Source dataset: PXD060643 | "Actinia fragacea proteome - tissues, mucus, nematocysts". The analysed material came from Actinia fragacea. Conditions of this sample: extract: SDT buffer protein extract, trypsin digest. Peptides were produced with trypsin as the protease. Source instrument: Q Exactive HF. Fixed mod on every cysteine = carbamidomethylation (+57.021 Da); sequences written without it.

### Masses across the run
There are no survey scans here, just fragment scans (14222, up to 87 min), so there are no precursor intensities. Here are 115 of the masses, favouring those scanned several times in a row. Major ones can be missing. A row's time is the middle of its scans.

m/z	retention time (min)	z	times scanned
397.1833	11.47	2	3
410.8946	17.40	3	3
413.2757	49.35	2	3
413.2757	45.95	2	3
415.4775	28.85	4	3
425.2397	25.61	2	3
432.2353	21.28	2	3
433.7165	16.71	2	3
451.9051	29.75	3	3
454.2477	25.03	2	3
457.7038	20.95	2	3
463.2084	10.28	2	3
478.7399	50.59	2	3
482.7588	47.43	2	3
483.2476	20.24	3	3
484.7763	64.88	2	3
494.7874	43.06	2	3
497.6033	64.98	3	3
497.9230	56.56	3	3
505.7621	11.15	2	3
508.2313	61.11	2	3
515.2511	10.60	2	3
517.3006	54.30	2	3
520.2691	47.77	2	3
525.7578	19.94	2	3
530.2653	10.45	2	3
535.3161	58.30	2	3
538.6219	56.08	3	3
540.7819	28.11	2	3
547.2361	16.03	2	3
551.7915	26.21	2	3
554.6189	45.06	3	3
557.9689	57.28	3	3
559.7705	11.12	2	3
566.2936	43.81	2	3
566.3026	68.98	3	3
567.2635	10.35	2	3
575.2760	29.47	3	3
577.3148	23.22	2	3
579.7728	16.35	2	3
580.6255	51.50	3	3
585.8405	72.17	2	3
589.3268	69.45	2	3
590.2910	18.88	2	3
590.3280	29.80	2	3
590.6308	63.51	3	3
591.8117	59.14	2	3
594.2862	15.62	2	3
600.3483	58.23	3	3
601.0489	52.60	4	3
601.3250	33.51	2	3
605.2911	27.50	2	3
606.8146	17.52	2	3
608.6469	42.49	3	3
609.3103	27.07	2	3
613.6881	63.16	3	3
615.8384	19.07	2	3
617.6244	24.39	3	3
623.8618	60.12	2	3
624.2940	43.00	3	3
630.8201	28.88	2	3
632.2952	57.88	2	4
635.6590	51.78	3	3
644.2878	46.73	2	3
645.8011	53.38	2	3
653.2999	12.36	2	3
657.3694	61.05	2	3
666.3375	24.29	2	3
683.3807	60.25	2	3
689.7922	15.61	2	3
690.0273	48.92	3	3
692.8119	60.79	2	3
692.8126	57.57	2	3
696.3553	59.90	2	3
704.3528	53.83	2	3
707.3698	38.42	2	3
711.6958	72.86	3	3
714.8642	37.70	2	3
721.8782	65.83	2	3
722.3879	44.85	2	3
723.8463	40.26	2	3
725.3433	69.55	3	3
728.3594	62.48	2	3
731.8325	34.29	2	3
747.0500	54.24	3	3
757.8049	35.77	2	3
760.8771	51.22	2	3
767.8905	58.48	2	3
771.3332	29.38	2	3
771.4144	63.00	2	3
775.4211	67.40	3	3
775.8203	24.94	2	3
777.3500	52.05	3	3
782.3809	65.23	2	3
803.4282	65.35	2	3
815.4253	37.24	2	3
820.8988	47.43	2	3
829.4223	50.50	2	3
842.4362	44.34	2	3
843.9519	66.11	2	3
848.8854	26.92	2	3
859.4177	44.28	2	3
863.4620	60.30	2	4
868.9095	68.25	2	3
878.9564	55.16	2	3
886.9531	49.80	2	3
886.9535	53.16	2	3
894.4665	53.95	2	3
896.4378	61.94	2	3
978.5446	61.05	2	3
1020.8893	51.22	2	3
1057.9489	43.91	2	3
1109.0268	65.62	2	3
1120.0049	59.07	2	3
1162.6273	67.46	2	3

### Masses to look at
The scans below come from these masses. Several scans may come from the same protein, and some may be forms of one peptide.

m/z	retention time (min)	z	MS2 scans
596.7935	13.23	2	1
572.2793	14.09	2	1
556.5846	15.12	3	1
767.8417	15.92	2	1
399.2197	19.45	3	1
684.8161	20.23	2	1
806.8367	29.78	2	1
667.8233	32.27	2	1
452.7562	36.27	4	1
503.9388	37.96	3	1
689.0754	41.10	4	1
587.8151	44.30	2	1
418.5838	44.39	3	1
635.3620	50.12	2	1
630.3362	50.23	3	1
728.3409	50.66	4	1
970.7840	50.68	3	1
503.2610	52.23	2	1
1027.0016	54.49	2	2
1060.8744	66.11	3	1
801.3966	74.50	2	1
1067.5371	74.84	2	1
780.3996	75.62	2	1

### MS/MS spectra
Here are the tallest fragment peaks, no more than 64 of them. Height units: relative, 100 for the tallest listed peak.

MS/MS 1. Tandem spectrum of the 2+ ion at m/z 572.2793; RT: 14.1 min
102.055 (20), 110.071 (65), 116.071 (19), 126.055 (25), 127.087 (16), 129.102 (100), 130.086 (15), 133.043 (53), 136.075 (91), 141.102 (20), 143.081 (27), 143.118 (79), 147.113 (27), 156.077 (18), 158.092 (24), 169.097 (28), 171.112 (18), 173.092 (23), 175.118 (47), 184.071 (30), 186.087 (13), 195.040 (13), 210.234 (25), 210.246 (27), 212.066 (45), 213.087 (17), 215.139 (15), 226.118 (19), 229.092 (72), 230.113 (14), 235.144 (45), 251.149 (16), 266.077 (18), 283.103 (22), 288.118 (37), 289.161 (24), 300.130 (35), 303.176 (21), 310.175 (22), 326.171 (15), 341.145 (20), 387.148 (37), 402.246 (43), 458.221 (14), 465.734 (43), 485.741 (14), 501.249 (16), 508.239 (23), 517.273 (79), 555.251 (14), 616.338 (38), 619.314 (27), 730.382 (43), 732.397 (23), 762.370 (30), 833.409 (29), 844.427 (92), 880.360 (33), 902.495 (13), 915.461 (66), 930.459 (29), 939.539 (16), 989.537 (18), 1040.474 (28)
Fragment ions: 175.118 is y1 +R | 289.161 is y2 +N | 402.246 is y3 +L | 517.273 is y4 +D | 616.338 is y5 +V | 730.382 is y6 +N | 844.427 is y7 +N | 915.461 is y8 +A | 229.092 is b2 +NN | 300.130 is b3 +A | 158.092 is y1-NH3 | 212.066 is b2-NH3 | 283.103 is b3-NH3
Candidates, best first:
1. NNANNVDLNR: 99%

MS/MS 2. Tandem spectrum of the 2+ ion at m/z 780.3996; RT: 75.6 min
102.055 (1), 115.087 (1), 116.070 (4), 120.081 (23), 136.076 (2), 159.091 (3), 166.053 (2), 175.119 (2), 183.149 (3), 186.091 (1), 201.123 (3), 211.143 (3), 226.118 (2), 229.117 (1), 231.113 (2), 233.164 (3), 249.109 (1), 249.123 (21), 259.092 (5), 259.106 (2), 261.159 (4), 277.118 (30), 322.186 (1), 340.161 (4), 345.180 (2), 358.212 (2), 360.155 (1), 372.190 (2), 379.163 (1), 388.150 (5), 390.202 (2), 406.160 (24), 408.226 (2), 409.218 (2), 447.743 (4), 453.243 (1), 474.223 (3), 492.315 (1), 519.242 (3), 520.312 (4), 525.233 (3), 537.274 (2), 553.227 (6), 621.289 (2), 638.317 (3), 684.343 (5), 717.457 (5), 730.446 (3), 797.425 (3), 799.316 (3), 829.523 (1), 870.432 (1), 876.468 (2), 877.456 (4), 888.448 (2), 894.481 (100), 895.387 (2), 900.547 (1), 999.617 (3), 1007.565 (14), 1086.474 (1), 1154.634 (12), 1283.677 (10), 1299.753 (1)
Fragment ions: 175.119 is y1 +R | 322.186 is y2 +F | 409.218 is y3 +S | 537.274 is y4 +Q | 684.343 is y5 +F | 797.425 is y6 +I | 894.481 is y7 +P | 447.743 is y7^2+ | 1007.565 is y8 +L | 1154.634 is y9 +F | 1283.677 is y10 +E | 277.118 is b2 +FE | 406.160 is b3 +E | 553.227 is b4 +F | 876.468 is y7-H2O | 877.456 is y7-NH3 | 259.106 is b2-H2O | 388.150 is b3-H2O | 249.123 is a2 | 525.233 is a4 | 183.149 is LP-CO internal | 211.143 is LP internal | 233.164 is FL-CO internal | 259.092 is EE internal | 261.159 is FL internal | 358.212 is FLP internal | 372.190 is EFL-H2O internal | 390.202 is EFL internal | 519.242 is EEFL internal | 102.055 is imm. E | 120.081 is imm. F
Candidates, best first:
1. FEEFLPIFQSFR: 99%

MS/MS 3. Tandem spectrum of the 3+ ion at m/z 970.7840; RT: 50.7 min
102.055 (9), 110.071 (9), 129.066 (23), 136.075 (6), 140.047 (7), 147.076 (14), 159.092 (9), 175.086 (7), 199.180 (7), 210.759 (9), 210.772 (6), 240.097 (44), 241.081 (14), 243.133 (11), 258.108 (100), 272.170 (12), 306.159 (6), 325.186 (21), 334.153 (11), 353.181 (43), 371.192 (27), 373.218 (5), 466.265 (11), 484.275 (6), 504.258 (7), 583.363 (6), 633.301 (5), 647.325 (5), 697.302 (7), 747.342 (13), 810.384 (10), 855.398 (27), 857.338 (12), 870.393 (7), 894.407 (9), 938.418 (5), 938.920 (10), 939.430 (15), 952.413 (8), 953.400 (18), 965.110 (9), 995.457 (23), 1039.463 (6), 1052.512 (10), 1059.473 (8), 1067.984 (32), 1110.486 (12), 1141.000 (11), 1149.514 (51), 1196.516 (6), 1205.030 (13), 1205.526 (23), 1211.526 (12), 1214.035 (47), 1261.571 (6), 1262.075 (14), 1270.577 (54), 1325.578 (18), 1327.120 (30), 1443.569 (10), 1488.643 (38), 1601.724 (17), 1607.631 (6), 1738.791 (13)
Fragment ions: 272.170 is y2 +PR | 373.218 is y3 +T | 504.258 is y4 +M | 633.301 is y5 +E | 747.342 is y6 +N | 894.407 is y7 +F | 995.457 is y8 +T | 1110.486 is y9 +D | 1211.526 is y10 +T | 1325.578 is y11 +N | 1488.643 is y12 +Y | 1601.724 is y13 +I | 1738.791 is y14 +H | 938.418 is y15^2+ +H | 1039.463 is y17^2+ +TT | 1067.984 is y18^2+ +G | 1149.514 is y19^2+ +Y | 1214.035 is y20^2+ +E | 1270.577 is y21^2+ +L | 1327.120 is y22^2+ +I | 258.108 is b2 +EQ | 371.192 is b3 +I | 484.275 is b4 +L | 1059.473 is y18-NH3^2+ | 1141.000 is y19-NH3^2+ | 1205.030 is y20-H2O^2+ | 1205.526 is y20-NH3^2+ | 1261.571 is y21-H2O^2+ | 1262.075 is y21-NH3^2+ | 240.097 is b2-H2O | 241.081 is b2-NH3 | 353.181 is b3-H2O | 466.265 is b4-H2O | 102.055 is a1 | 965.110 is precursor-NH3^3+ | 243.133 is LE internal | 110.071 is imm. H | 136.075 is imm. Y | 938.920 is y15^2+ 13C | 939.430 is y15^2+ 13C2
Candidates, best first:
1. EQILEYGTTHHIYNTDTFNEMTPR: 99%

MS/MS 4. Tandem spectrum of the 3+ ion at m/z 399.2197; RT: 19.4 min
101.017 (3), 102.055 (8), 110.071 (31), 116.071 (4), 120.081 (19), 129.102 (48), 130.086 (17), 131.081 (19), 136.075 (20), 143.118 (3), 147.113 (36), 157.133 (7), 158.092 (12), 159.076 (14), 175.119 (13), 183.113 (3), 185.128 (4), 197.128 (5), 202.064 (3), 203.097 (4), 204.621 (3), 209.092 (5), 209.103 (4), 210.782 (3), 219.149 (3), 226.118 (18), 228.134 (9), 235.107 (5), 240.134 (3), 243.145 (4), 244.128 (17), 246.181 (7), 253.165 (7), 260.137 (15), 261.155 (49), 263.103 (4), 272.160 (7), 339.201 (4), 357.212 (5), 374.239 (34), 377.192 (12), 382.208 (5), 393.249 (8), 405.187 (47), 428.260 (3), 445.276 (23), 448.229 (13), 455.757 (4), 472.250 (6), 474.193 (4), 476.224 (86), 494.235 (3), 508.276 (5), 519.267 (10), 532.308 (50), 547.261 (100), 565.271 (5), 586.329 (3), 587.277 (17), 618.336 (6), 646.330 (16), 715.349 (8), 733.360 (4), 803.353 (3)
Fragment ions: 147.113 is y1 +K | 261.155 is y2 +N | 131.081 is y2^2+ | 374.239 is y3 +L | 445.276 is y4 +A | 532.308 is y5 +S | 455.757 is y9^2+ | 494.235 is b5 | 565.271 is b6 +A | 129.102 is y1-H2O | 130.086 is y1-NH3 | 243.145 is y2-H2O | 244.128 is y2-NH3 | 357.212 is y3-NH3 | 405.187 is b4-H2O | 203.097 is b4-H2O^2+ | 476.224 is b5-H2O | 547.261 is b6-H2O | 646.330 is b7-H2O | 733.360 is b8-H2O | 102.055 is a1 | 159.076 is a2 | 157.133 is AL-CO internal | 185.128 is AL internal | 209.103 is HA internal | 228.134 is LN internal | 272.160 is SAL internal | 110.071 is imm. H
Candidates, best first:
1. EGVHAAVSALNK: 99%
Likely interfering peptide: IRSDDTDFVK [z=3] - 246.181 is y2 | 393.249 is y3 | 472.250 is b4 | 508.276 is y4 | 587.277 is b5 | 803.353 is b7

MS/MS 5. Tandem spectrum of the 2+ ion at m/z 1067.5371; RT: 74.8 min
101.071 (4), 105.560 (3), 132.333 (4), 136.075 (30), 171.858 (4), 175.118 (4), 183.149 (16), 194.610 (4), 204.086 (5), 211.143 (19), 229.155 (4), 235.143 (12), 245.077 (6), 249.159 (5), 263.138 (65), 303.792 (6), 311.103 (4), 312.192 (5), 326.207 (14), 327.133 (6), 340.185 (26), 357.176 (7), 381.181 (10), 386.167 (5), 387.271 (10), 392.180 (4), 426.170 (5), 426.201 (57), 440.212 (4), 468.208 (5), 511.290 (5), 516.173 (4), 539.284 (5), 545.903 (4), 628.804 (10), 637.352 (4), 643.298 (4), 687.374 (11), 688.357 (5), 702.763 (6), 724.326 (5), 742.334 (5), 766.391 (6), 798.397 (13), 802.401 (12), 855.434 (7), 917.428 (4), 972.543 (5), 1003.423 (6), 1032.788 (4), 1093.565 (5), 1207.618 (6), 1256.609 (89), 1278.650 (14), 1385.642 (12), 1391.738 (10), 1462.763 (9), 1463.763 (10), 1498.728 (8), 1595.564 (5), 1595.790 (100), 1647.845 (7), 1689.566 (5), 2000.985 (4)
Fragment ions: 175.118 is y1 +R | 387.271 is y3 +VL | 687.374 is y6 +AND | 802.401 is y7 +D | 917.428 is y8 +D | 1256.609 is y11 +PEL | 628.804 is y11^2+ | 1385.642 is y12 +E | 1498.728 is y13 +L | 1595.790 is y14 +P | 798.397 is y14^2+ | 263.138 is b2 +VY | 426.201 is b3 +Y | 539.284 is b4 +L | 235.143 is a2 | 511.290 is a4 | 183.149 is LP-CO internal | 211.143 is LP internal | 327.133 is YY internal | 340.185 is PLE internal | 136.075 is imm. Y
Candidates, best first:
1. VYYLPLEPELDDANDVLR: 99%

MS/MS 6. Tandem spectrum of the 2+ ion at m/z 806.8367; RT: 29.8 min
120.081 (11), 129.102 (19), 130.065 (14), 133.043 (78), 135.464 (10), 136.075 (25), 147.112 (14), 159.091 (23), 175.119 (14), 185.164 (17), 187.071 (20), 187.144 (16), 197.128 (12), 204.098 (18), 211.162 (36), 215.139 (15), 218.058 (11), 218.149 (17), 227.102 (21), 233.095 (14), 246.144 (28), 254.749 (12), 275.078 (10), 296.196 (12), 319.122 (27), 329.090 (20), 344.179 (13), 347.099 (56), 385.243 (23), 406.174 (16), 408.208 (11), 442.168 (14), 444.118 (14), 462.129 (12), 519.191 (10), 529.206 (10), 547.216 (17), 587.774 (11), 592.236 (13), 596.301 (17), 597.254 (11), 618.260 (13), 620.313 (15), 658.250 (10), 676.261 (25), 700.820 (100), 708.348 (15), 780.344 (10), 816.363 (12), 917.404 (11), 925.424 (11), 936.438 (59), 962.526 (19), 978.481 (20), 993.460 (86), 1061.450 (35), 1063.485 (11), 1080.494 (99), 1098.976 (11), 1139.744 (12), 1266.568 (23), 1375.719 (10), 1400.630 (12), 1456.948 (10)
Fragment ions: 147.112 is y1 +K | 218.149 is y2 +A | 596.301 is y5 +NTY | 936.438 is y9 | 993.460 is y10 +G | 1080.494 is y11 +S | 1266.568 is y12 +W | 187.071 is b2 +GE | 347.099 is b3 +C | 129.102 is y1-H2O | 329.090 is b3-H2O | 133.043 is imm. C(cam) | 136.075 is imm. Y | 159.091 is imm. W
Candidates, best first:
1. GECWSGPGGENTYAK: 99%

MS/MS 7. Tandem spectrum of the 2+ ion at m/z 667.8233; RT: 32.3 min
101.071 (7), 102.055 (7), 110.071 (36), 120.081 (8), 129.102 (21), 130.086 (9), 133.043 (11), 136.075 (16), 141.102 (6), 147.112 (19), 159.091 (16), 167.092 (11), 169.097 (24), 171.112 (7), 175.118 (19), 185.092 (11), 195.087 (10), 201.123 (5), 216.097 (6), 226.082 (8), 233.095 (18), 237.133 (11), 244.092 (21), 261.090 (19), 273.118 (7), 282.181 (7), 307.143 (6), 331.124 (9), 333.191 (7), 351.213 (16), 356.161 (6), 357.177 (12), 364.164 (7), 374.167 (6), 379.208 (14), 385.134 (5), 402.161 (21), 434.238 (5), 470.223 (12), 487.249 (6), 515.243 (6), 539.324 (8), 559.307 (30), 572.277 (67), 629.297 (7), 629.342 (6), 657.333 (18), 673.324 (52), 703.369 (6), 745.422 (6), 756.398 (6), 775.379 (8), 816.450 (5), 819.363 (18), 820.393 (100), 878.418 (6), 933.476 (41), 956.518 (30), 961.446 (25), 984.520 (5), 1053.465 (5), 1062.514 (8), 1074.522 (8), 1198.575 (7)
Fragment ions: 175.118 is y1 +R | 572.277 is y6 | 673.324 is y7 +T | 820.393 is y8 +F | 933.476 is y9 +L | 1062.514 is y10 +E | 273.118 is b3 +ASN | 402.161 is b4 +E | 515.243 is b5 +L | 385.134 is b4-NH3 | 374.167 is a4 | 487.249 is a5 | 331.124 is SNE internal | 357.177 is NEL internal | 102.055 is imm. E | 120.081 is imm. F
Candidates, best first:
1. ASNELFTPAGGDR: 99%

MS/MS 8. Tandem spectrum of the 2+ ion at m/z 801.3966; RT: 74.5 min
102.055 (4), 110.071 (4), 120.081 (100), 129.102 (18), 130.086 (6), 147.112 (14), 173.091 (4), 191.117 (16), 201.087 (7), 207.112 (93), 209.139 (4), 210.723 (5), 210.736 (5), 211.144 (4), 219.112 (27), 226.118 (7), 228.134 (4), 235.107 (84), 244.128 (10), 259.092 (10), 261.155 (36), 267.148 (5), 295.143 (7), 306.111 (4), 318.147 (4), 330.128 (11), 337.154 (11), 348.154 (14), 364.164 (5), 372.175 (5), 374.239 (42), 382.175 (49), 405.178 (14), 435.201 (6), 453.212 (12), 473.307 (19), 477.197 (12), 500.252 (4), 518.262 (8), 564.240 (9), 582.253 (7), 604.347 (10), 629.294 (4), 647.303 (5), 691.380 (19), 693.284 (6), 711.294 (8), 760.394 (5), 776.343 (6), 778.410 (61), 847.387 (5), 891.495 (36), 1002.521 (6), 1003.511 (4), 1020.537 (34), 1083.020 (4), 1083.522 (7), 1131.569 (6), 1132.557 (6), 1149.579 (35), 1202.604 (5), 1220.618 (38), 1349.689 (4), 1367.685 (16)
Fragment ions: 147.112 is y1 +K | 261.155 is y2 +N | 374.239 is y3 +L | 473.307 is y4 +V | 604.347 is y5 +M | 691.380 is y6 +S | 778.410 is y7 +S | 891.495 is y8 +I | 1020.537 is y9 +E | 1149.579 is y10 +E | 1220.618 is y11 +A | 1367.685 is y12 +F | 235.107 is b2 +SF | 382.175 is b3 +F | 453.212 is b4 +A | 582.253 is b5 +E | 711.294 is b6 +E | 129.102 is y1-H2O | 130.086 is y1-NH3 | 244.128 is y2-NH3 | 760.394 is y7-H2O | 1002.521 is y9-H2O | 1003.511 is y9-NH3 | 1131.569 is y10-H2O | 1132.557 is y10-NH3 | 1202.604 is y11-H2O | 364.164 is b3-H2O | 435.201 is b4-H2O | 564.240 is b5-H2O | 693.284 is b6-H2O | 207.112 is a2 | 173.091 is AE-CO internal | 191.117 is FA-CO internal | 201.087 is AE internal | 219.112 is FA internal | 228.134 is LN internal | 259.092 is EE internal | 267.148 is FF-CO internal | 295.143 is FF internal | 306.111 is SSM internal | 318.147 is SMV internal | 330.128 is AEE internal | 348.154 is FAE internal | 372.175 is EEI internal | 405.178 is SSMV internal | 477.197 is FAEE internal | 102.055 is imm. E | 120.081 is imm. F
Candidates, best first:
1. SFFAEEISSMVLNK: 99%

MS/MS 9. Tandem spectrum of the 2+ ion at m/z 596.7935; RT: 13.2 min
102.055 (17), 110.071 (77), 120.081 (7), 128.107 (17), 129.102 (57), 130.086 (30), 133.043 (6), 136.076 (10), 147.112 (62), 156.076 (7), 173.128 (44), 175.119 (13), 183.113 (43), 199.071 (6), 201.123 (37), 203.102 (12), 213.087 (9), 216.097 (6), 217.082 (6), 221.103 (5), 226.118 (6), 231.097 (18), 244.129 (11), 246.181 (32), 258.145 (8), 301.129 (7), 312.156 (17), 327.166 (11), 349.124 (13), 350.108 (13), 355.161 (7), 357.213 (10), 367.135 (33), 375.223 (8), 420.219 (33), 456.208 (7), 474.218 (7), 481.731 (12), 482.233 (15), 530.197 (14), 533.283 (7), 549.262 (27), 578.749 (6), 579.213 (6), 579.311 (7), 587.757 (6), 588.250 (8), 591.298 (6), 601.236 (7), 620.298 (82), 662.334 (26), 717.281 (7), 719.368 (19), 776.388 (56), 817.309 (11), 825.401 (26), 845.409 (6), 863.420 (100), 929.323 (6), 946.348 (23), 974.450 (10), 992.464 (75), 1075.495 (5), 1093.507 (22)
Fragment ions: 175.119 is y1 +R | 420.219 is y4 +GST | 549.262 is y5 +E | 620.298 is y6 +A | 719.368 is y7 +V | 776.388 is y8 +G | 863.420 is y9 +S | 992.464 is y10 +E | 1093.507 is y11 +T | 201.123 is b2 +VT | 474.218 is b5 +ESG | 845.409 is y9-H2O | 974.450 is y10-H2O | 1075.495 is y11-H2O | 183.113 is b2-H2O | 312.156 is b3-H2O | 456.208 is b5-H2O | 173.128 is a2 | 199.071 is ES-H2O internal | 203.102 is TE-CO internal | 213.087 is TE-H2O internal | 217.082 is ES internal | 226.118 is SGV-H2O internal | 231.097 is TE internal | 244.129 is SGV internal | 102.055 is imm. E
Candidates, best first:
1. VTESGVAEGSTR: 99%

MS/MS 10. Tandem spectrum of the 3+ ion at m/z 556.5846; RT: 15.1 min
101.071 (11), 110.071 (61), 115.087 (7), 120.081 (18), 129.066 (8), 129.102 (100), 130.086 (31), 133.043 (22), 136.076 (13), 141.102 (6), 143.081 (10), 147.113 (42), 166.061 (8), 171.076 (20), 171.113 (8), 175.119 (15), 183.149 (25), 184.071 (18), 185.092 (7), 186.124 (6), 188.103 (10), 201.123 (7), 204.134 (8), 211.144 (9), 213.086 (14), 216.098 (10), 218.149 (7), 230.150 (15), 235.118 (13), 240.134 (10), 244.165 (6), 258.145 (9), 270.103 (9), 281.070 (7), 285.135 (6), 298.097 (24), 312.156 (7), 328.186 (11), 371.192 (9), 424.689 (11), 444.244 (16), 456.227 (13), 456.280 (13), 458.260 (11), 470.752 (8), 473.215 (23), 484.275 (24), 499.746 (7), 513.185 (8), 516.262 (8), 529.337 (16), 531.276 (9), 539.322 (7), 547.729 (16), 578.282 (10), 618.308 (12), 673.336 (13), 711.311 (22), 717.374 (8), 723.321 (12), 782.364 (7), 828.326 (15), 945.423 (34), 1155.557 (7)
Fragment ions: 147.113 is y1 +K | 711.311 is y5 | 424.689 is y6^2+ +H | 945.423 is y7 +P | 473.215 is y7^2+ | 1155.557 is y9 +PI | 578.282 is y9^2+ | 216.098 is b2 +NT | 513.185 is b4 +CH | 723.321 is b6 +PI | 129.102 is y1-H2O | 130.086 is y1-NH3 | 258.145 is y2-NH3 | 188.103 is a2 | 101.071 is imm. Q | 110.071 is imm. H | 120.081 is imm. F | 133.043 is imm. C(cam)
Candidates, best first:
1. NTCHPIPHCEFQK: 99%

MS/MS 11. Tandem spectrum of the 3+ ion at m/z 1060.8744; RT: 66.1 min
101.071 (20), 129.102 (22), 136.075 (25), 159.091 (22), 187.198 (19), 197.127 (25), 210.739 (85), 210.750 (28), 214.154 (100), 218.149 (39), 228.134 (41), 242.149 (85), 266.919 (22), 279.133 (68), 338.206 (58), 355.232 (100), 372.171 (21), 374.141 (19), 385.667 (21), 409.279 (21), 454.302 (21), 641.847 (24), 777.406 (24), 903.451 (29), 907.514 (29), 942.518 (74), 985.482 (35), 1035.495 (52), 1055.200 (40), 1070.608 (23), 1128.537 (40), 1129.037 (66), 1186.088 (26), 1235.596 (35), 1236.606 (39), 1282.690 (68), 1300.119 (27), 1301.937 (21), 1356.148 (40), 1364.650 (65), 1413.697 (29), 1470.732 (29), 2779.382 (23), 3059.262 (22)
Fragment ions: 218.149 is y2 +AK | 942.518 is y10 | 1070.608 is y11 +K | 1282.690 is y13 +PD | 641.847 is y13^2+ | 903.451 is y18^2+ | 1035.495 is y20^2+ +TY | 1128.537 is y21^2+ +W | 1235.596 is y23^2+ +TL | 1300.119 is y24^2+ +E | 1413.697 is y26^2+ +VQ | 242.149 is b2 +QL | 355.232 is b3 +L | 454.302 is b4 +V | 129.102 is y1-H2O | 338.206 is b3-NH3 | 907.514 is b8-H2O | 101.071 is a1 | 214.154 is a2 | 1055.200 is precursor-NH3^3+ | 197.127 is PV internal | 228.134 is VQ internal | 136.075 is imm. Y | 159.091 is imm. W | 1129.037 is y21^2+ 13C
Candidates, best first:
1. QLLVQETLWTYGSESYPDKPVGDSVAVAK: 90%

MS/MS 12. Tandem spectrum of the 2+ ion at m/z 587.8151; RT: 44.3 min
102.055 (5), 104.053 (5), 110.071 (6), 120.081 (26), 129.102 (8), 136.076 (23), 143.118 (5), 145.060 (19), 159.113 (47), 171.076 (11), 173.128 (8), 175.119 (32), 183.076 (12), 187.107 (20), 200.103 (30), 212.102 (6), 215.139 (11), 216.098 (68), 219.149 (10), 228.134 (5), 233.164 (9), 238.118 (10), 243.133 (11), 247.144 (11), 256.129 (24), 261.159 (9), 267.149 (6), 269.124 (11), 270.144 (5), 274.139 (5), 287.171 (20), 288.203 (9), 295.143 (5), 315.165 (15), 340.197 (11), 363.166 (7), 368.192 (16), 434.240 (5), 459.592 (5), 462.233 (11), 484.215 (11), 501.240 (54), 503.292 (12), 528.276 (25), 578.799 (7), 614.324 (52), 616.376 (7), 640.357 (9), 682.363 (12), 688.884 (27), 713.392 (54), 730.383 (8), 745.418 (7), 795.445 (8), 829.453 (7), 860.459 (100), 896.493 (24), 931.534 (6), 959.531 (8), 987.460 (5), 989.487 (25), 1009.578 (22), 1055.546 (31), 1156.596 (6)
Fragment ions: 175.119 is y1 +R | 501.240 is y4 +PND | 614.324 is y5 +L | 713.392 is y6 +V | 860.459 is y7 +F | 959.531 is y8 +V | 145.060 is b2 +SG | 216.098 is b3 +A | 315.165 is b4 +V | 462.233 is b5 +F | 484.215 is y4-NH3 | 287.171 is a4 | 434.240 is a5 | 212.102 is PN internal | 219.149 is VF-CO internal | 228.134 is GAV internal | 247.144 is VF internal | 120.081 is imm. F
Candidates, best first:
1. SGAVFVLPNDR: 99%

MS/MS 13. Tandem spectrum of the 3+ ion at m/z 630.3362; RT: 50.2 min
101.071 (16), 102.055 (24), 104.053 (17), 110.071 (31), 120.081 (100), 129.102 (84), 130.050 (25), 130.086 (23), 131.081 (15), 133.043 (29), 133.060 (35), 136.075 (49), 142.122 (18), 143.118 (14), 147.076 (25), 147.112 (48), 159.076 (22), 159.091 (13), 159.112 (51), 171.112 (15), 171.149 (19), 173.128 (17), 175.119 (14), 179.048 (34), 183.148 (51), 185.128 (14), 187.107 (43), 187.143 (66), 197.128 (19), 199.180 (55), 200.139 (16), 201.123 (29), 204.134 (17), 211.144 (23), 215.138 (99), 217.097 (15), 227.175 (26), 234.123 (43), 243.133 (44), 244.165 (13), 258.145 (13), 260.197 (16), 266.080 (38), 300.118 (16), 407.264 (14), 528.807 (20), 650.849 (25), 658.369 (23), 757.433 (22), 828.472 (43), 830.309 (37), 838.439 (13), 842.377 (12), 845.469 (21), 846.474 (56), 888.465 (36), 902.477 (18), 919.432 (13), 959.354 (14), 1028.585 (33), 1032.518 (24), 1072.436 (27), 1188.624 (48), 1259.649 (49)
Fragment ions: 147.112 is y1 +K | 260.197 is y2 +L | 407.264 is y3 +F | 204.134 is y3^2+ | 658.369 is y5 +NH | 757.433 is y6 +V | 828.472 is y7 +A | 1028.585 is y9 +SL | 1188.624 is y10 +C | 1259.649 is y11 +A | 888.465 is y17^2+ | 215.138 is b2 +IT | 129.102 is y1-H2O | 130.086 is y1-NH3 | 197.128 is b2-H2O | 187.143 is a2 | 244.165 is a3 | 258.145 is TGV internal | 110.071 is imm. H | 120.081 is imm. F | 133.043 is imm. C(cam)
Candidates, best first:
1. ITGTTGVACSLAVNHFLK: 99%

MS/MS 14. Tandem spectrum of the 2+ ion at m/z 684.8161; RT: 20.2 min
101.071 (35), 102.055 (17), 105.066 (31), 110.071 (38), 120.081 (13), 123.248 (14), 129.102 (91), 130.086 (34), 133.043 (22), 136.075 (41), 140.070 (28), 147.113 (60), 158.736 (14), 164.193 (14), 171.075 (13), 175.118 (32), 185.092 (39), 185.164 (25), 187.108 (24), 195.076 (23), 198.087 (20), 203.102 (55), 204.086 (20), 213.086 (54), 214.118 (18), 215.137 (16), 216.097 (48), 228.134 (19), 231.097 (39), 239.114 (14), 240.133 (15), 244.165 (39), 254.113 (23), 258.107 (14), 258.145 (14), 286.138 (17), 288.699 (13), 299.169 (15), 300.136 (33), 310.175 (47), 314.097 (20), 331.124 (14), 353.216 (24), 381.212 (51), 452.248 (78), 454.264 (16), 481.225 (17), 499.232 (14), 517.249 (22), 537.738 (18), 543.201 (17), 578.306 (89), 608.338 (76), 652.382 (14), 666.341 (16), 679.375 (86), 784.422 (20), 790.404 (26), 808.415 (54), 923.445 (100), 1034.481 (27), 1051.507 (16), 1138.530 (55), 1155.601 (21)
Fragment ions: 147.113 is y1 +K | 310.175 is y2 +Y | 381.212 is y3 +A | 452.248 is y4 +A | 608.338 is y6 +GV | 679.375 is y7 +A | 808.415 is y8 +E | 923.445 is y9 +D | 1051.507 is y10 +Q | 1138.530 is y11 +S | 231.097 is b2 +ET | 129.102 is y1-H2O | 130.086 is y1-NH3 | 790.404 is y8-H2O | 1034.481 is y10-NH3 | 517.249 is y10-H2O^2+ | 213.086 is b2-H2O | 543.201 is b5-H2O | 102.055 is a1 | 203.102 is a2 | 198.087 is SQ-H2O internal | 216.097 is SQ internal | 228.134 is AGV internal | 258.107 is EAG internal | 299.169 is AGVA internal | 331.124 is SQD internal | 101.071 is imm. Q | 136.075 is imm. Y
Candidates, best first:
1. ETSQDEAGVAAYK: 99%

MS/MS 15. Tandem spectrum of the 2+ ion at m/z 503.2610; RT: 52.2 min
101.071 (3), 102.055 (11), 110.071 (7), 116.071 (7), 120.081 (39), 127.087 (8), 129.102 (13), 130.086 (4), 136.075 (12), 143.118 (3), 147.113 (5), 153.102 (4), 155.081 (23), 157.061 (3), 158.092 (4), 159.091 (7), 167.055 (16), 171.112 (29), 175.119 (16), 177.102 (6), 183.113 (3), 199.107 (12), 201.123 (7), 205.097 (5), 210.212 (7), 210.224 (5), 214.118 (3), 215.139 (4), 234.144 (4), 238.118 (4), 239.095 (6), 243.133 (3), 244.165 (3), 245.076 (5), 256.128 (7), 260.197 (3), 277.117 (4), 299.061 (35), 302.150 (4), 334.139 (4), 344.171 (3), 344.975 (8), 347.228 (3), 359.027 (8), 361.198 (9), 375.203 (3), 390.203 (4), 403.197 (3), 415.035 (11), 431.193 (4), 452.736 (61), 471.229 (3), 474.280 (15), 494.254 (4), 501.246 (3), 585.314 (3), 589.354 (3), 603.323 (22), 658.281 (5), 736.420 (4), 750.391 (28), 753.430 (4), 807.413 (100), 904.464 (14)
Fragment ions: 175.119 is y1 +R | 361.198 is y2 +W | 474.280 is y3 +I | 603.323 is y4 +E | 750.391 is y5 +F | 807.413 is y6 +G | 904.464 is y7 +P | 452.736 is y7^2+ | 199.107 is b2 +TP | 256.128 is b3 +G | 403.197 is b4 +F | 158.092 is y1-NH3 | 344.171 is y2-NH3 | 585.314 is y4-H2O | 238.118 is b3-H2O | 171.112 is a2 | 375.203 is a4 | 494.254 is precursor-H2O^2+ | 127.087 is PG-CO internal | 155.081 is PG internal | 177.102 is GF-CO internal | 205.097 is GF internal | 215.139 is EI-CO internal | 243.133 is EI internal | 277.117 is FE internal | 302.150 is PGF internal | 334.139 is GFE internal | 390.203 is FEI internal | 431.193 is PGFE internal | 102.055 is imm. E | 120.081 is imm. F | 159.091 is imm. W
Candidates, best first:
1. TPGFEIWR: 99%

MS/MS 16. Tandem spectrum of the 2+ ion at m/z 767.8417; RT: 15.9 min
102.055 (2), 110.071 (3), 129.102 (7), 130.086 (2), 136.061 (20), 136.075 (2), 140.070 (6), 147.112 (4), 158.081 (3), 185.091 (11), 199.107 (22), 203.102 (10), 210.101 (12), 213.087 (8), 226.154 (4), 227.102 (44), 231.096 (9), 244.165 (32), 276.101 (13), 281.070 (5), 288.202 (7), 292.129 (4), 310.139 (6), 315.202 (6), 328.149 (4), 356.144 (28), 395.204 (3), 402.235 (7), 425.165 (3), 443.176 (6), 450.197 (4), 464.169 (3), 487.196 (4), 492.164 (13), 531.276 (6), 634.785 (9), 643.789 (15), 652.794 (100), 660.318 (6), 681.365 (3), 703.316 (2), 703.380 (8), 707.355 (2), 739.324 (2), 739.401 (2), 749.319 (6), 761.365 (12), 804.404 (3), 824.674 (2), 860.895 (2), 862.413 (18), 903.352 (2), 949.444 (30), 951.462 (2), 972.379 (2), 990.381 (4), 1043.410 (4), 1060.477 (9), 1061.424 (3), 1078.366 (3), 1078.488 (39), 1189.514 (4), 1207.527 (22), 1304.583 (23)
Fragment ions: 147.112 is y1 +K | 244.165 is y2 +P | 315.202 is y3 +A | 402.235 is y4 +S | 531.276 is y5 +E | 660.318 is y6 +E | 761.365 is y7 +T | 862.413 is y8 +T | 949.444 is y9 +S | 1078.488 is y10 +E | 1207.527 is y11 +E | 1304.583 is y12 +P | 652.794 is y12^2+ | 703.316 is y13^2+ +T | 231.096 is b2 +ET | 328.149 is b3 +P | 129.102 is y1-H2O | 130.086 is y1-NH3 | 226.154 is y2-H2O | 1060.477 is y10-H2O | 1189.514 is y11-H2O | 643.789 is y12-H2O^2+ | 213.087 is b2-H2O | 310.139 is b3-H2O | 102.055 is a1 | 203.102 is a2 | 199.107 is TP internal | 227.102 is PE internal | 356.144 is PEE internal | 443.176 is PEES internal
Candidates, best first:
1. ETPEESTTEESAPK: 99%

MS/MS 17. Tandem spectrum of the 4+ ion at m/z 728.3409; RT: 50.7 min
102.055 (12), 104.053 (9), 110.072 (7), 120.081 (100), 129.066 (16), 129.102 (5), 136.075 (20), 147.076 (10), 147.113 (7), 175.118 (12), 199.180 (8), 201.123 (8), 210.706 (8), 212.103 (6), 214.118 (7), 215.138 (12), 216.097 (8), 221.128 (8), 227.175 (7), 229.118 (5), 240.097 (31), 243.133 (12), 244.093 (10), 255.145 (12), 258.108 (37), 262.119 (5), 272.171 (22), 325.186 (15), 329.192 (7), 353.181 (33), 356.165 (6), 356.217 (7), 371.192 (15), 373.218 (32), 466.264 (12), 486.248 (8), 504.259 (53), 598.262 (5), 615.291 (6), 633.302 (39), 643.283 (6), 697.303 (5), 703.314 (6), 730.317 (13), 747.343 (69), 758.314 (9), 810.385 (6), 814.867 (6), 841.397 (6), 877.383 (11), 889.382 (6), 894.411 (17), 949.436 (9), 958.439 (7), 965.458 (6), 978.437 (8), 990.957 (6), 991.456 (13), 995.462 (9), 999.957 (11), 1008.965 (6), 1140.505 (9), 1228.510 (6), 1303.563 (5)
Same neutral mass as scan 3, at another charge and at about the same time. Shared peaks include that scan's b3, y2, y3, y4, y5, y6, y7 and y8.
Fragment ions: 175.118 is y1 +R | 272.171 is y2 +P | 373.218 is y3 +T | 504.259 is y4 +M | 633.302 is y5 +E | 747.343 is y6 +N | 894.411 is y7 +F | 995.462 is y8 +T | 258.108 is b2 +EQ | 371.192 is b3 +I | 958.439 is b16^2+ | 1008.965 is b17^2+ +T | 255.145 is y2-NH3 | 486.248 is y4-H2O | 615.291 is y5-H2O | 730.317 is y6-NH3 | 877.383 is y7-NH3 | 978.437 is y8-NH3 | 1140.505 is y19-H2O^2+ | 240.097 is b2-H2O | 353.181 is b3-H2O | 466.264 is b4-H2O | 841.397 is b14-H2O^2+ | 949.436 is b16-H2O^2+ | 999.957 is b17-H2O^2+ | 102.055 is a1 | 199.180 is IL-CO internal | 215.138 is LE-CO internal | 216.097 is NT internal | 227.175 is IL internal | 243.133 is LE internal | 244.093 is NE internal | 262.119 is FN internal | 356.217 is ILE internal | 104.053 is imm. M | 110.072 is imm. H | 120.081 is imm. F | 136.075 is imm. Y
Candidates, best first:
1. EQILEYGTTHHIYNTDTFNEMTPR: 90%

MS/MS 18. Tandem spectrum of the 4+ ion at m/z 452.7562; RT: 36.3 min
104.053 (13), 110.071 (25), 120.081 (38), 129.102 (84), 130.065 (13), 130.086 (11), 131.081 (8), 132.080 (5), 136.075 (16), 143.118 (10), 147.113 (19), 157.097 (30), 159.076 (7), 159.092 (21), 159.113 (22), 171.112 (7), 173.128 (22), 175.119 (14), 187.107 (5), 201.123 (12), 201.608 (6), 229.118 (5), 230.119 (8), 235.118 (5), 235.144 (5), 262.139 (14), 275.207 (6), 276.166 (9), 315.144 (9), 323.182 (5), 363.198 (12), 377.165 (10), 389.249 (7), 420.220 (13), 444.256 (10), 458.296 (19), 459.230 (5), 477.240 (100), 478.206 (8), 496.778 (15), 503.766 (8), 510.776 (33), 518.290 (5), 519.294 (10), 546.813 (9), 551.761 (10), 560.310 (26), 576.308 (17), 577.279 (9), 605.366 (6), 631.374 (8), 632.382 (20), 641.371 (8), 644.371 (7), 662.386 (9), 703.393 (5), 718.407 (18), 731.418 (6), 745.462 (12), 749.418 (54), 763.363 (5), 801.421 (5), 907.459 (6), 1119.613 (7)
Fragment ions: 175.119 is y1 +R | 276.166 is y2 +T | 363.198 is y3 +S | 420.220 is y4 +G | 477.240 is y5 +G | 576.308 is y6 +V | 171.112 is b2 +LG | 907.459 is b8 | 510.776 is b9^2+ +I | 1119.613 is b10 +V | 560.310 is b10^2+ | 201.608 is y4-H2O^2+ | 459.230 is y5-H2O | 230.119 is y5-H2O^2+ | 143.118 is a2 | 110.071 is imm. H
Candidates, best first:
1. LGKNEIHDIVLVGGSTR: 99%

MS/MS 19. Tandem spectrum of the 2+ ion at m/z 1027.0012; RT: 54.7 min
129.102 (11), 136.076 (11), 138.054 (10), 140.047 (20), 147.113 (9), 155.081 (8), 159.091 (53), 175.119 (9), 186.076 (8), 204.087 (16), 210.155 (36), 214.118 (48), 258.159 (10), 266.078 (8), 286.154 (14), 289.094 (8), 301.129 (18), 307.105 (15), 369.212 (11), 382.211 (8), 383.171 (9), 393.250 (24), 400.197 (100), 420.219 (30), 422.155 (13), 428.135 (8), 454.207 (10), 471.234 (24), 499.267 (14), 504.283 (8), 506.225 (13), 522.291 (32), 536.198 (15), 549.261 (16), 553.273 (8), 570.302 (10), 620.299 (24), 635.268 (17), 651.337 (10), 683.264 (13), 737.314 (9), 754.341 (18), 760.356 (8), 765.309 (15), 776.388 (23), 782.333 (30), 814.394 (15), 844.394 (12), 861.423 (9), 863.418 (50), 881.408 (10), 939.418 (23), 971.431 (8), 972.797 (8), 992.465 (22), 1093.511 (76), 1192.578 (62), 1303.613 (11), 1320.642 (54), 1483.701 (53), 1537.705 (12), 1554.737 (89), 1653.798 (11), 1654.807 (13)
Against scan 9, this peptide measures about 860.42 Da heavier. The peaks in common include that scan's y1, y4, y5, y6, y8, y9, y10 and y11.
Fragment ions: 175.119 is y1 +R | 420.219 is y4 +GST | 549.261 is y5 +E | 620.299 is y6 +A | 776.388 is y8 +GV | 863.418 is y9 +S | 992.465 is y10 +E | 1093.511 is y11 +T | 1192.578 is y12 +V | 1320.642 is y13 +Q | 1483.701 is y14 +Y | 1554.737 is y15 +A | 1653.798 is y16 +V | 214.118 is b2 +VN | 400.197 is b3 +W | 499.267 is b4 +V | 570.302 is b5 +A | 861.423 is b7 +YQ | 1303.613 is y13-NH3 | 1537.705 is y15-NH3 | 383.171 is b3-NH3 | 553.273 is b5-NH3 | 844.394 is b7-NH3 | 258.159 is WV-CO internal | 286.154 is WV internal | 301.129 is NW internal | 471.234 is NWVA internal | 136.076 is imm. Y | 159.091 is imm. W | 1654.807 is y16 13C
Candidates, best first:
1. VNWVAYQVTESGVAEGSTR: 99%

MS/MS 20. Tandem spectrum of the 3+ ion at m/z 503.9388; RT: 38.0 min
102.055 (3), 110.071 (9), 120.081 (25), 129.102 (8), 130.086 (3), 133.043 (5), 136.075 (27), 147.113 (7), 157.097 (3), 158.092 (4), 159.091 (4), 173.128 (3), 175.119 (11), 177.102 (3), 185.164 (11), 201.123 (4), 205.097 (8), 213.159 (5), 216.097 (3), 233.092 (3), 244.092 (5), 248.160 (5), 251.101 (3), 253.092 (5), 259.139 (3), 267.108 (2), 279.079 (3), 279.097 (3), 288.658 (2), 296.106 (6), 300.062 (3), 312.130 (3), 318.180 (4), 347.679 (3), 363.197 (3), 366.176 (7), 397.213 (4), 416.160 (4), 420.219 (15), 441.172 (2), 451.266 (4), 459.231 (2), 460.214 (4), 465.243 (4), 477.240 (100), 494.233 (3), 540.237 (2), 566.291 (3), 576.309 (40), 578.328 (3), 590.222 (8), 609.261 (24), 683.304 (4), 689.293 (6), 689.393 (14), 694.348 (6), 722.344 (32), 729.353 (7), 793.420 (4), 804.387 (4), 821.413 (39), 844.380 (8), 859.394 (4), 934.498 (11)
Compared with scan 18, the neutral mass is about 298.20 Da lighter. Recurring here: scan 18's y1, y3, y4, y5 and y6. Shifted by that mass: scan 18's b8 to 609.261 (b5 here), b10 to 821.413 (b7 here).
Fragment ions: 175.119 is y1 +R | 363.197 is y3 +ST | 420.219 is y4 +G | 477.240 is y5 +G | 576.309 is y6 +V | 288.658 is y6^2+ | 689.393 is y7 +L | 244.092 is b2 +NE | 494.233 is b4 +IH | 609.261 is b5 +D | 722.344 is b6 +I | 821.413 is b7 +V | 934.498 is b8 +L | 158.092 is y1-NH3 | 259.139 is y2-NH3 | 459.231 is y5-H2O | 460.214 is y5-NH3 | 804.387 is b7-NH3 | 216.097 is a2 | 694.348 is a6 | 793.420 is a7 | 129.102 is VG-CO internal | 157.097 is VG internal | 185.164 is IV-CO internal | 213.159 is IV internal | 253.092 is HD internal | 366.176 is IHD internal | 465.243 is HDIV internal | 102.055 is imm. E | 110.071 is imm. H
Candidates, best first:
1. NEIHDIVLVGGSTR: 99%

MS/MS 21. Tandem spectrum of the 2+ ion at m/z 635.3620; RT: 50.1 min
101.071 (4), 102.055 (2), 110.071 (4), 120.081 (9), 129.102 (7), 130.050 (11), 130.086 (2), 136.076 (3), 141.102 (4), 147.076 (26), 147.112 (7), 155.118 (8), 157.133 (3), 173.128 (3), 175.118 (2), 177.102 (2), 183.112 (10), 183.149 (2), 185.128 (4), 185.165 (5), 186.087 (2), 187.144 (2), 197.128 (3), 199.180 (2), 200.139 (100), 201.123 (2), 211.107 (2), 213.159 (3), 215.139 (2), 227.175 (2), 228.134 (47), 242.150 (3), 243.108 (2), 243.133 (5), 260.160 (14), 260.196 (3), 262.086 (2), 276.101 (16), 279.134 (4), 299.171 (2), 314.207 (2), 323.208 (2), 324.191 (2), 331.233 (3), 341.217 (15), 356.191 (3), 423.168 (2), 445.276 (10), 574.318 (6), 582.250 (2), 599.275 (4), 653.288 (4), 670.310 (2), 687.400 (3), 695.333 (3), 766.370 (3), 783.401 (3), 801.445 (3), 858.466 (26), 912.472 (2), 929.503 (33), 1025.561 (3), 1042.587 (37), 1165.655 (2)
Fragment ions: 147.112 is y1 +K | 260.196 is y2 +I | 331.233 is y3 +A | 445.276 is y4 +N | 574.318 is y5 +E | 687.400 is y6 +L | 801.445 is y7 +N | 858.466 is y8 +G | 929.503 is y9 +A | 1042.587 is y10 +L | 228.134 is b2 +NI | 341.217 is b3 +L | 129.102 is y1-H2O | 130.086 is y1-NH3 | 314.207 is y3-NH3 | 912.472 is y9-NH3 | 1025.561 is y10-NH3 | 211.107 is b2-NH3 | 323.208 is b3-H2O | 324.191 is b3-NH3 | 200.139 is a2 | 157.133 is LA-CO internal | 185.128 is LA internal | 186.087 is NA internal | 199.180 is IL-CO internal | 215.139 is LE-CO internal | 227.175 is IL internal | 242.150 is LAG internal | 243.108 is AGN internal | 243.133 is LE internal | 299.171 is NAI internal | 356.191 is LAGN internal | 102.055 is imm. E
Candidates, best first:
1. NILAGNLENAIK: 99%

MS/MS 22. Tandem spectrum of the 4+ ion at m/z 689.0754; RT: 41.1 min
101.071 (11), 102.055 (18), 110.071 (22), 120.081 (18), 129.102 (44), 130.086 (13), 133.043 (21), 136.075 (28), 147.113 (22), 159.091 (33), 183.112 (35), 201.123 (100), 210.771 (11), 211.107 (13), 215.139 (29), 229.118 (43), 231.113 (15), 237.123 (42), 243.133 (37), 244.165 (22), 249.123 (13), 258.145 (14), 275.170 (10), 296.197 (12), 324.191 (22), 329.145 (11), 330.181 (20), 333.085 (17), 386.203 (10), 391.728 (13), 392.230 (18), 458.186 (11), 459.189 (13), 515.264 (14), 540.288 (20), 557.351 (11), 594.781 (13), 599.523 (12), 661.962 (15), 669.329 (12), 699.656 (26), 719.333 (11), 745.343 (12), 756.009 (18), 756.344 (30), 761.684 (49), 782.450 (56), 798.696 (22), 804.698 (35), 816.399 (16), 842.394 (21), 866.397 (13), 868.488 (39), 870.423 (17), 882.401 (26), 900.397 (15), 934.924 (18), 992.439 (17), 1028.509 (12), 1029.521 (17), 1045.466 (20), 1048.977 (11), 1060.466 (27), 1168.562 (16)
Fragment ions: 147.113 is y1 +K | 275.170 is y2 +Q | 540.288 is y4 +HQ | 669.329 is y5 +E | 816.399 is y6 +F | 1060.466 is y8 +DE | 594.781 is y9^2+ +K | 745.343 is y12^2+ +TAE | 866.397 is y14^2+ +NQ | 934.924 is y15^2+ +H | 992.439 is y16^2+ +D | 661.962 is y16^3+ | 1048.977 is y17^2+ +L | 699.656 is y17^3+ | 761.684 is y18^3+ +W | 804.698 is y19^3+ +E | 842.394 is y20^3+ +I | 229.118 is b2 +EV | 129.102 is y1-H2O | 130.086 is y1-NH3 | 258.145 is y2-NH3 | 386.203 is y3-NH3 | 211.107 is b2-H2O | 324.191 is b3-H2O | 102.055 is a1 | 201.123 is a2 | 215.139 is IE-CO internal | 243.133 is IE internal | 101.071 is imm. Q | 110.071 is imm. H | 120.081 is imm. F | 159.091 is imm. W
Candidates, best first:
1. EVIEWLDHNQTAEKDEFEHQQK: 99%

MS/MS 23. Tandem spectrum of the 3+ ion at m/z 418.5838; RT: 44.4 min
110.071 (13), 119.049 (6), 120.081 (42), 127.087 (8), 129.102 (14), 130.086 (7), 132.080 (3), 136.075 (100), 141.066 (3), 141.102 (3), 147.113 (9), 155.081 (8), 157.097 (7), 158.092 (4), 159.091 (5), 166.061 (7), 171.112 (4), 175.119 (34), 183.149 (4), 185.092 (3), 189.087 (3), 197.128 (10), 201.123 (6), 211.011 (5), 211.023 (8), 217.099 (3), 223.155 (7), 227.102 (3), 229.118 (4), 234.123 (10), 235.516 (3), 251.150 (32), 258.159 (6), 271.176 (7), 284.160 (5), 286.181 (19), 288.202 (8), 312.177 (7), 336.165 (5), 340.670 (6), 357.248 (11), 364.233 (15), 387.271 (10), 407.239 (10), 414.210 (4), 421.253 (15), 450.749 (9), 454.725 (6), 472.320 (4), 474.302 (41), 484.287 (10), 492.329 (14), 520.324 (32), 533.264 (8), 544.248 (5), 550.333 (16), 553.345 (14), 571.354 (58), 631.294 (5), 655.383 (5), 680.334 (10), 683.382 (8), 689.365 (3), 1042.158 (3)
Fragment ions: 175.119 is y1 +R | 288.202 is y2 +L | 387.271 is y3 +V | 474.302 is y4 +S | 571.354 is y5 +P | 286.181 is y5^2+ | 251.150 is b2 +IH | 364.233 is b3 +I | 421.253 is b4 +G | 520.324 is b5 +V | 683.382 is b6 +Y | 158.092 is y1-NH3 | 271.176 is y2-NH3 | 553.345 is y5-H2O | 223.155 is a2 | 492.329 is a5 | 129.102 is GV-CO internal | 157.097 is GV internal | 171.112 is IG internal | 185.092 is PS internal | 284.160 is PSV internal | 407.239 is HIGV internal | 110.071 is imm. H | 136.075 is imm. Y
Candidates, best first:
1. IHIGVYPSVLR: 99%

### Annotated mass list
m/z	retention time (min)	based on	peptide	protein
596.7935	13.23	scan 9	VTESGVAEGSTR	Uncharacterized protein LOC116293127 (A0A6P8HN24)
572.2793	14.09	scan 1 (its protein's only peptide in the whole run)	NNANNVDLNR	Carboxypeptidase D-like (A0A6P8IAG7) (rests on one peptide)
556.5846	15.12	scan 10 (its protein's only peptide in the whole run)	NTCHPIPHCEFQK	FAD-linked oxidoreductase DDB_G0289697-like (A0A6P8IKQ8) (rests on one peptide)
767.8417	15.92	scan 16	ETPEESTTEESAPK	Translocon-associated protein subunit alpha (A0A6P8IVP0)
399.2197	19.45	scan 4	EGVHAAVSALNK	dCMP deaminase (A0A6P8H1R2)
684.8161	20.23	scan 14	ETSQDEAGVAAYK	Gelsolin, cytoplasmic-like (A0A6P8HEW3)
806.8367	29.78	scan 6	GECWSGPGGENTYAK	Coadhesin-like (A0A6P8I726)
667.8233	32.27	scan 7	ASNELFTPAGGDR	Coadhesin-like (A0A6P8I726)
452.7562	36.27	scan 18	LGKNEIHDIVLVGGSTR	Heat shock cognate 71 kDa protein (A0A6P8HFH9)
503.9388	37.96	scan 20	NEIHDIVLVGGSTR	Heat shock cognate 71 kDa protein (A0A6P8HFH9)
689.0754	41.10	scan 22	EVIEWLDHNQTAEKDEFEHQQK	Heat shock cognate 71 kDa protein (A0A6P8HFH9)
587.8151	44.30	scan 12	SGAVFVLPNDR	dCMP deaminase (A0A6P8H1R2)
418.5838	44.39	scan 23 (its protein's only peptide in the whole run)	IHIGVYPSVLR	Tripeptidyl-peptidase 1 (A0A6P8HB33) (rests on one peptide)
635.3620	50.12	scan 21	NILAGNLENAIK	Basic proline-rich protein-like (A0A6P8IVP7)
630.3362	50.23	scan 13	ITGTTGVACSLAVNHFLK	a variant or close relative of Alpha-N-acetylglucosaminidase (A0A6P8IWN3)
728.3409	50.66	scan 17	EQILEYGTTHHIYNTDTFNEMTPR	Alpha-N-acetylglucosaminidase (A0A6P8IWN3)
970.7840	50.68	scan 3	EQILEYGTTHHIYNTDTFNEMTPR	Alpha-N-acetylglucosaminidase (A0A6P8IWN3)
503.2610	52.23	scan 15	TPGFEIWR	Gelsolin, cytoplasmic-like (A0A6P8HEW3)
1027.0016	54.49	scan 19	VNWVAYQVTESGVAEGSTR	Uncharacterized protein LOC116293127 (A0A6P8HN24)
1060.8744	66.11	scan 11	QLLVQETLWTYGSESYPDKPVGDSVAVAK	a variant or close relative of Alpha-N-acetylglucosaminidase (A0A6P8IWN3)
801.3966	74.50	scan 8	SFFAEEISSMVLNK	Heat shock cognate 71 kDa protein (A0A6P8HFH9)
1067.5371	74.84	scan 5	VYYLPLEPELDDANDVLR	dCMP deaminase (A0A6P8H1R2)
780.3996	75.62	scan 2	FEEFLPIFQSFR	Myosin-2 essential light chain-like (A0A6P8IXX1)

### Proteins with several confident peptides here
- Scans 3, 11, 13 and 17: 3 peptides of Alpha-N-acetylglucosaminidase (LOC116304740, A0A6P8IWN3, Actinia tenebrosa) or of its close relatives.
- Scans 4, 5 and 12: 3 peptides of dCMP deaminase (LOC116286849, A0A6P8H1R2, Actinia tenebrosa). These scans cover residues 70-80, 89-100 and 133-150 of its 491 residues.
- Scans 6 and 7: 2 peptides of Coadhesin-like (LOC116298718, A0A6P8I726, Actinia tenebrosa). These scans cover residues 99-113 and 319-331 of its 415 residues.
- Scans 8, 18, 20 and 22: 4 peptides of Heat shock cognate 71 kDa protein (LOC116288647, A0A6P8HFH9, Actinia tenebrosa). These scans cover residues 113-126, 326-342 and 576-597 of its 647 residues.
- Scans 9 and 19: 2 peptides of Uncharacterized protein LOC116293127 (LOC116293127, A0A6P8HN24, Actinia tenebrosa). These scans cover residues 100-118 of its 1161 residues.
- Scans 14 and 15: 2 peptides of Gelsolin, cytoplasmic-like (LOC116290617, A0A6P8HEW3, Actinia tenebrosa). These scans cover residues 13-20 and 66-78 of its 828 residues.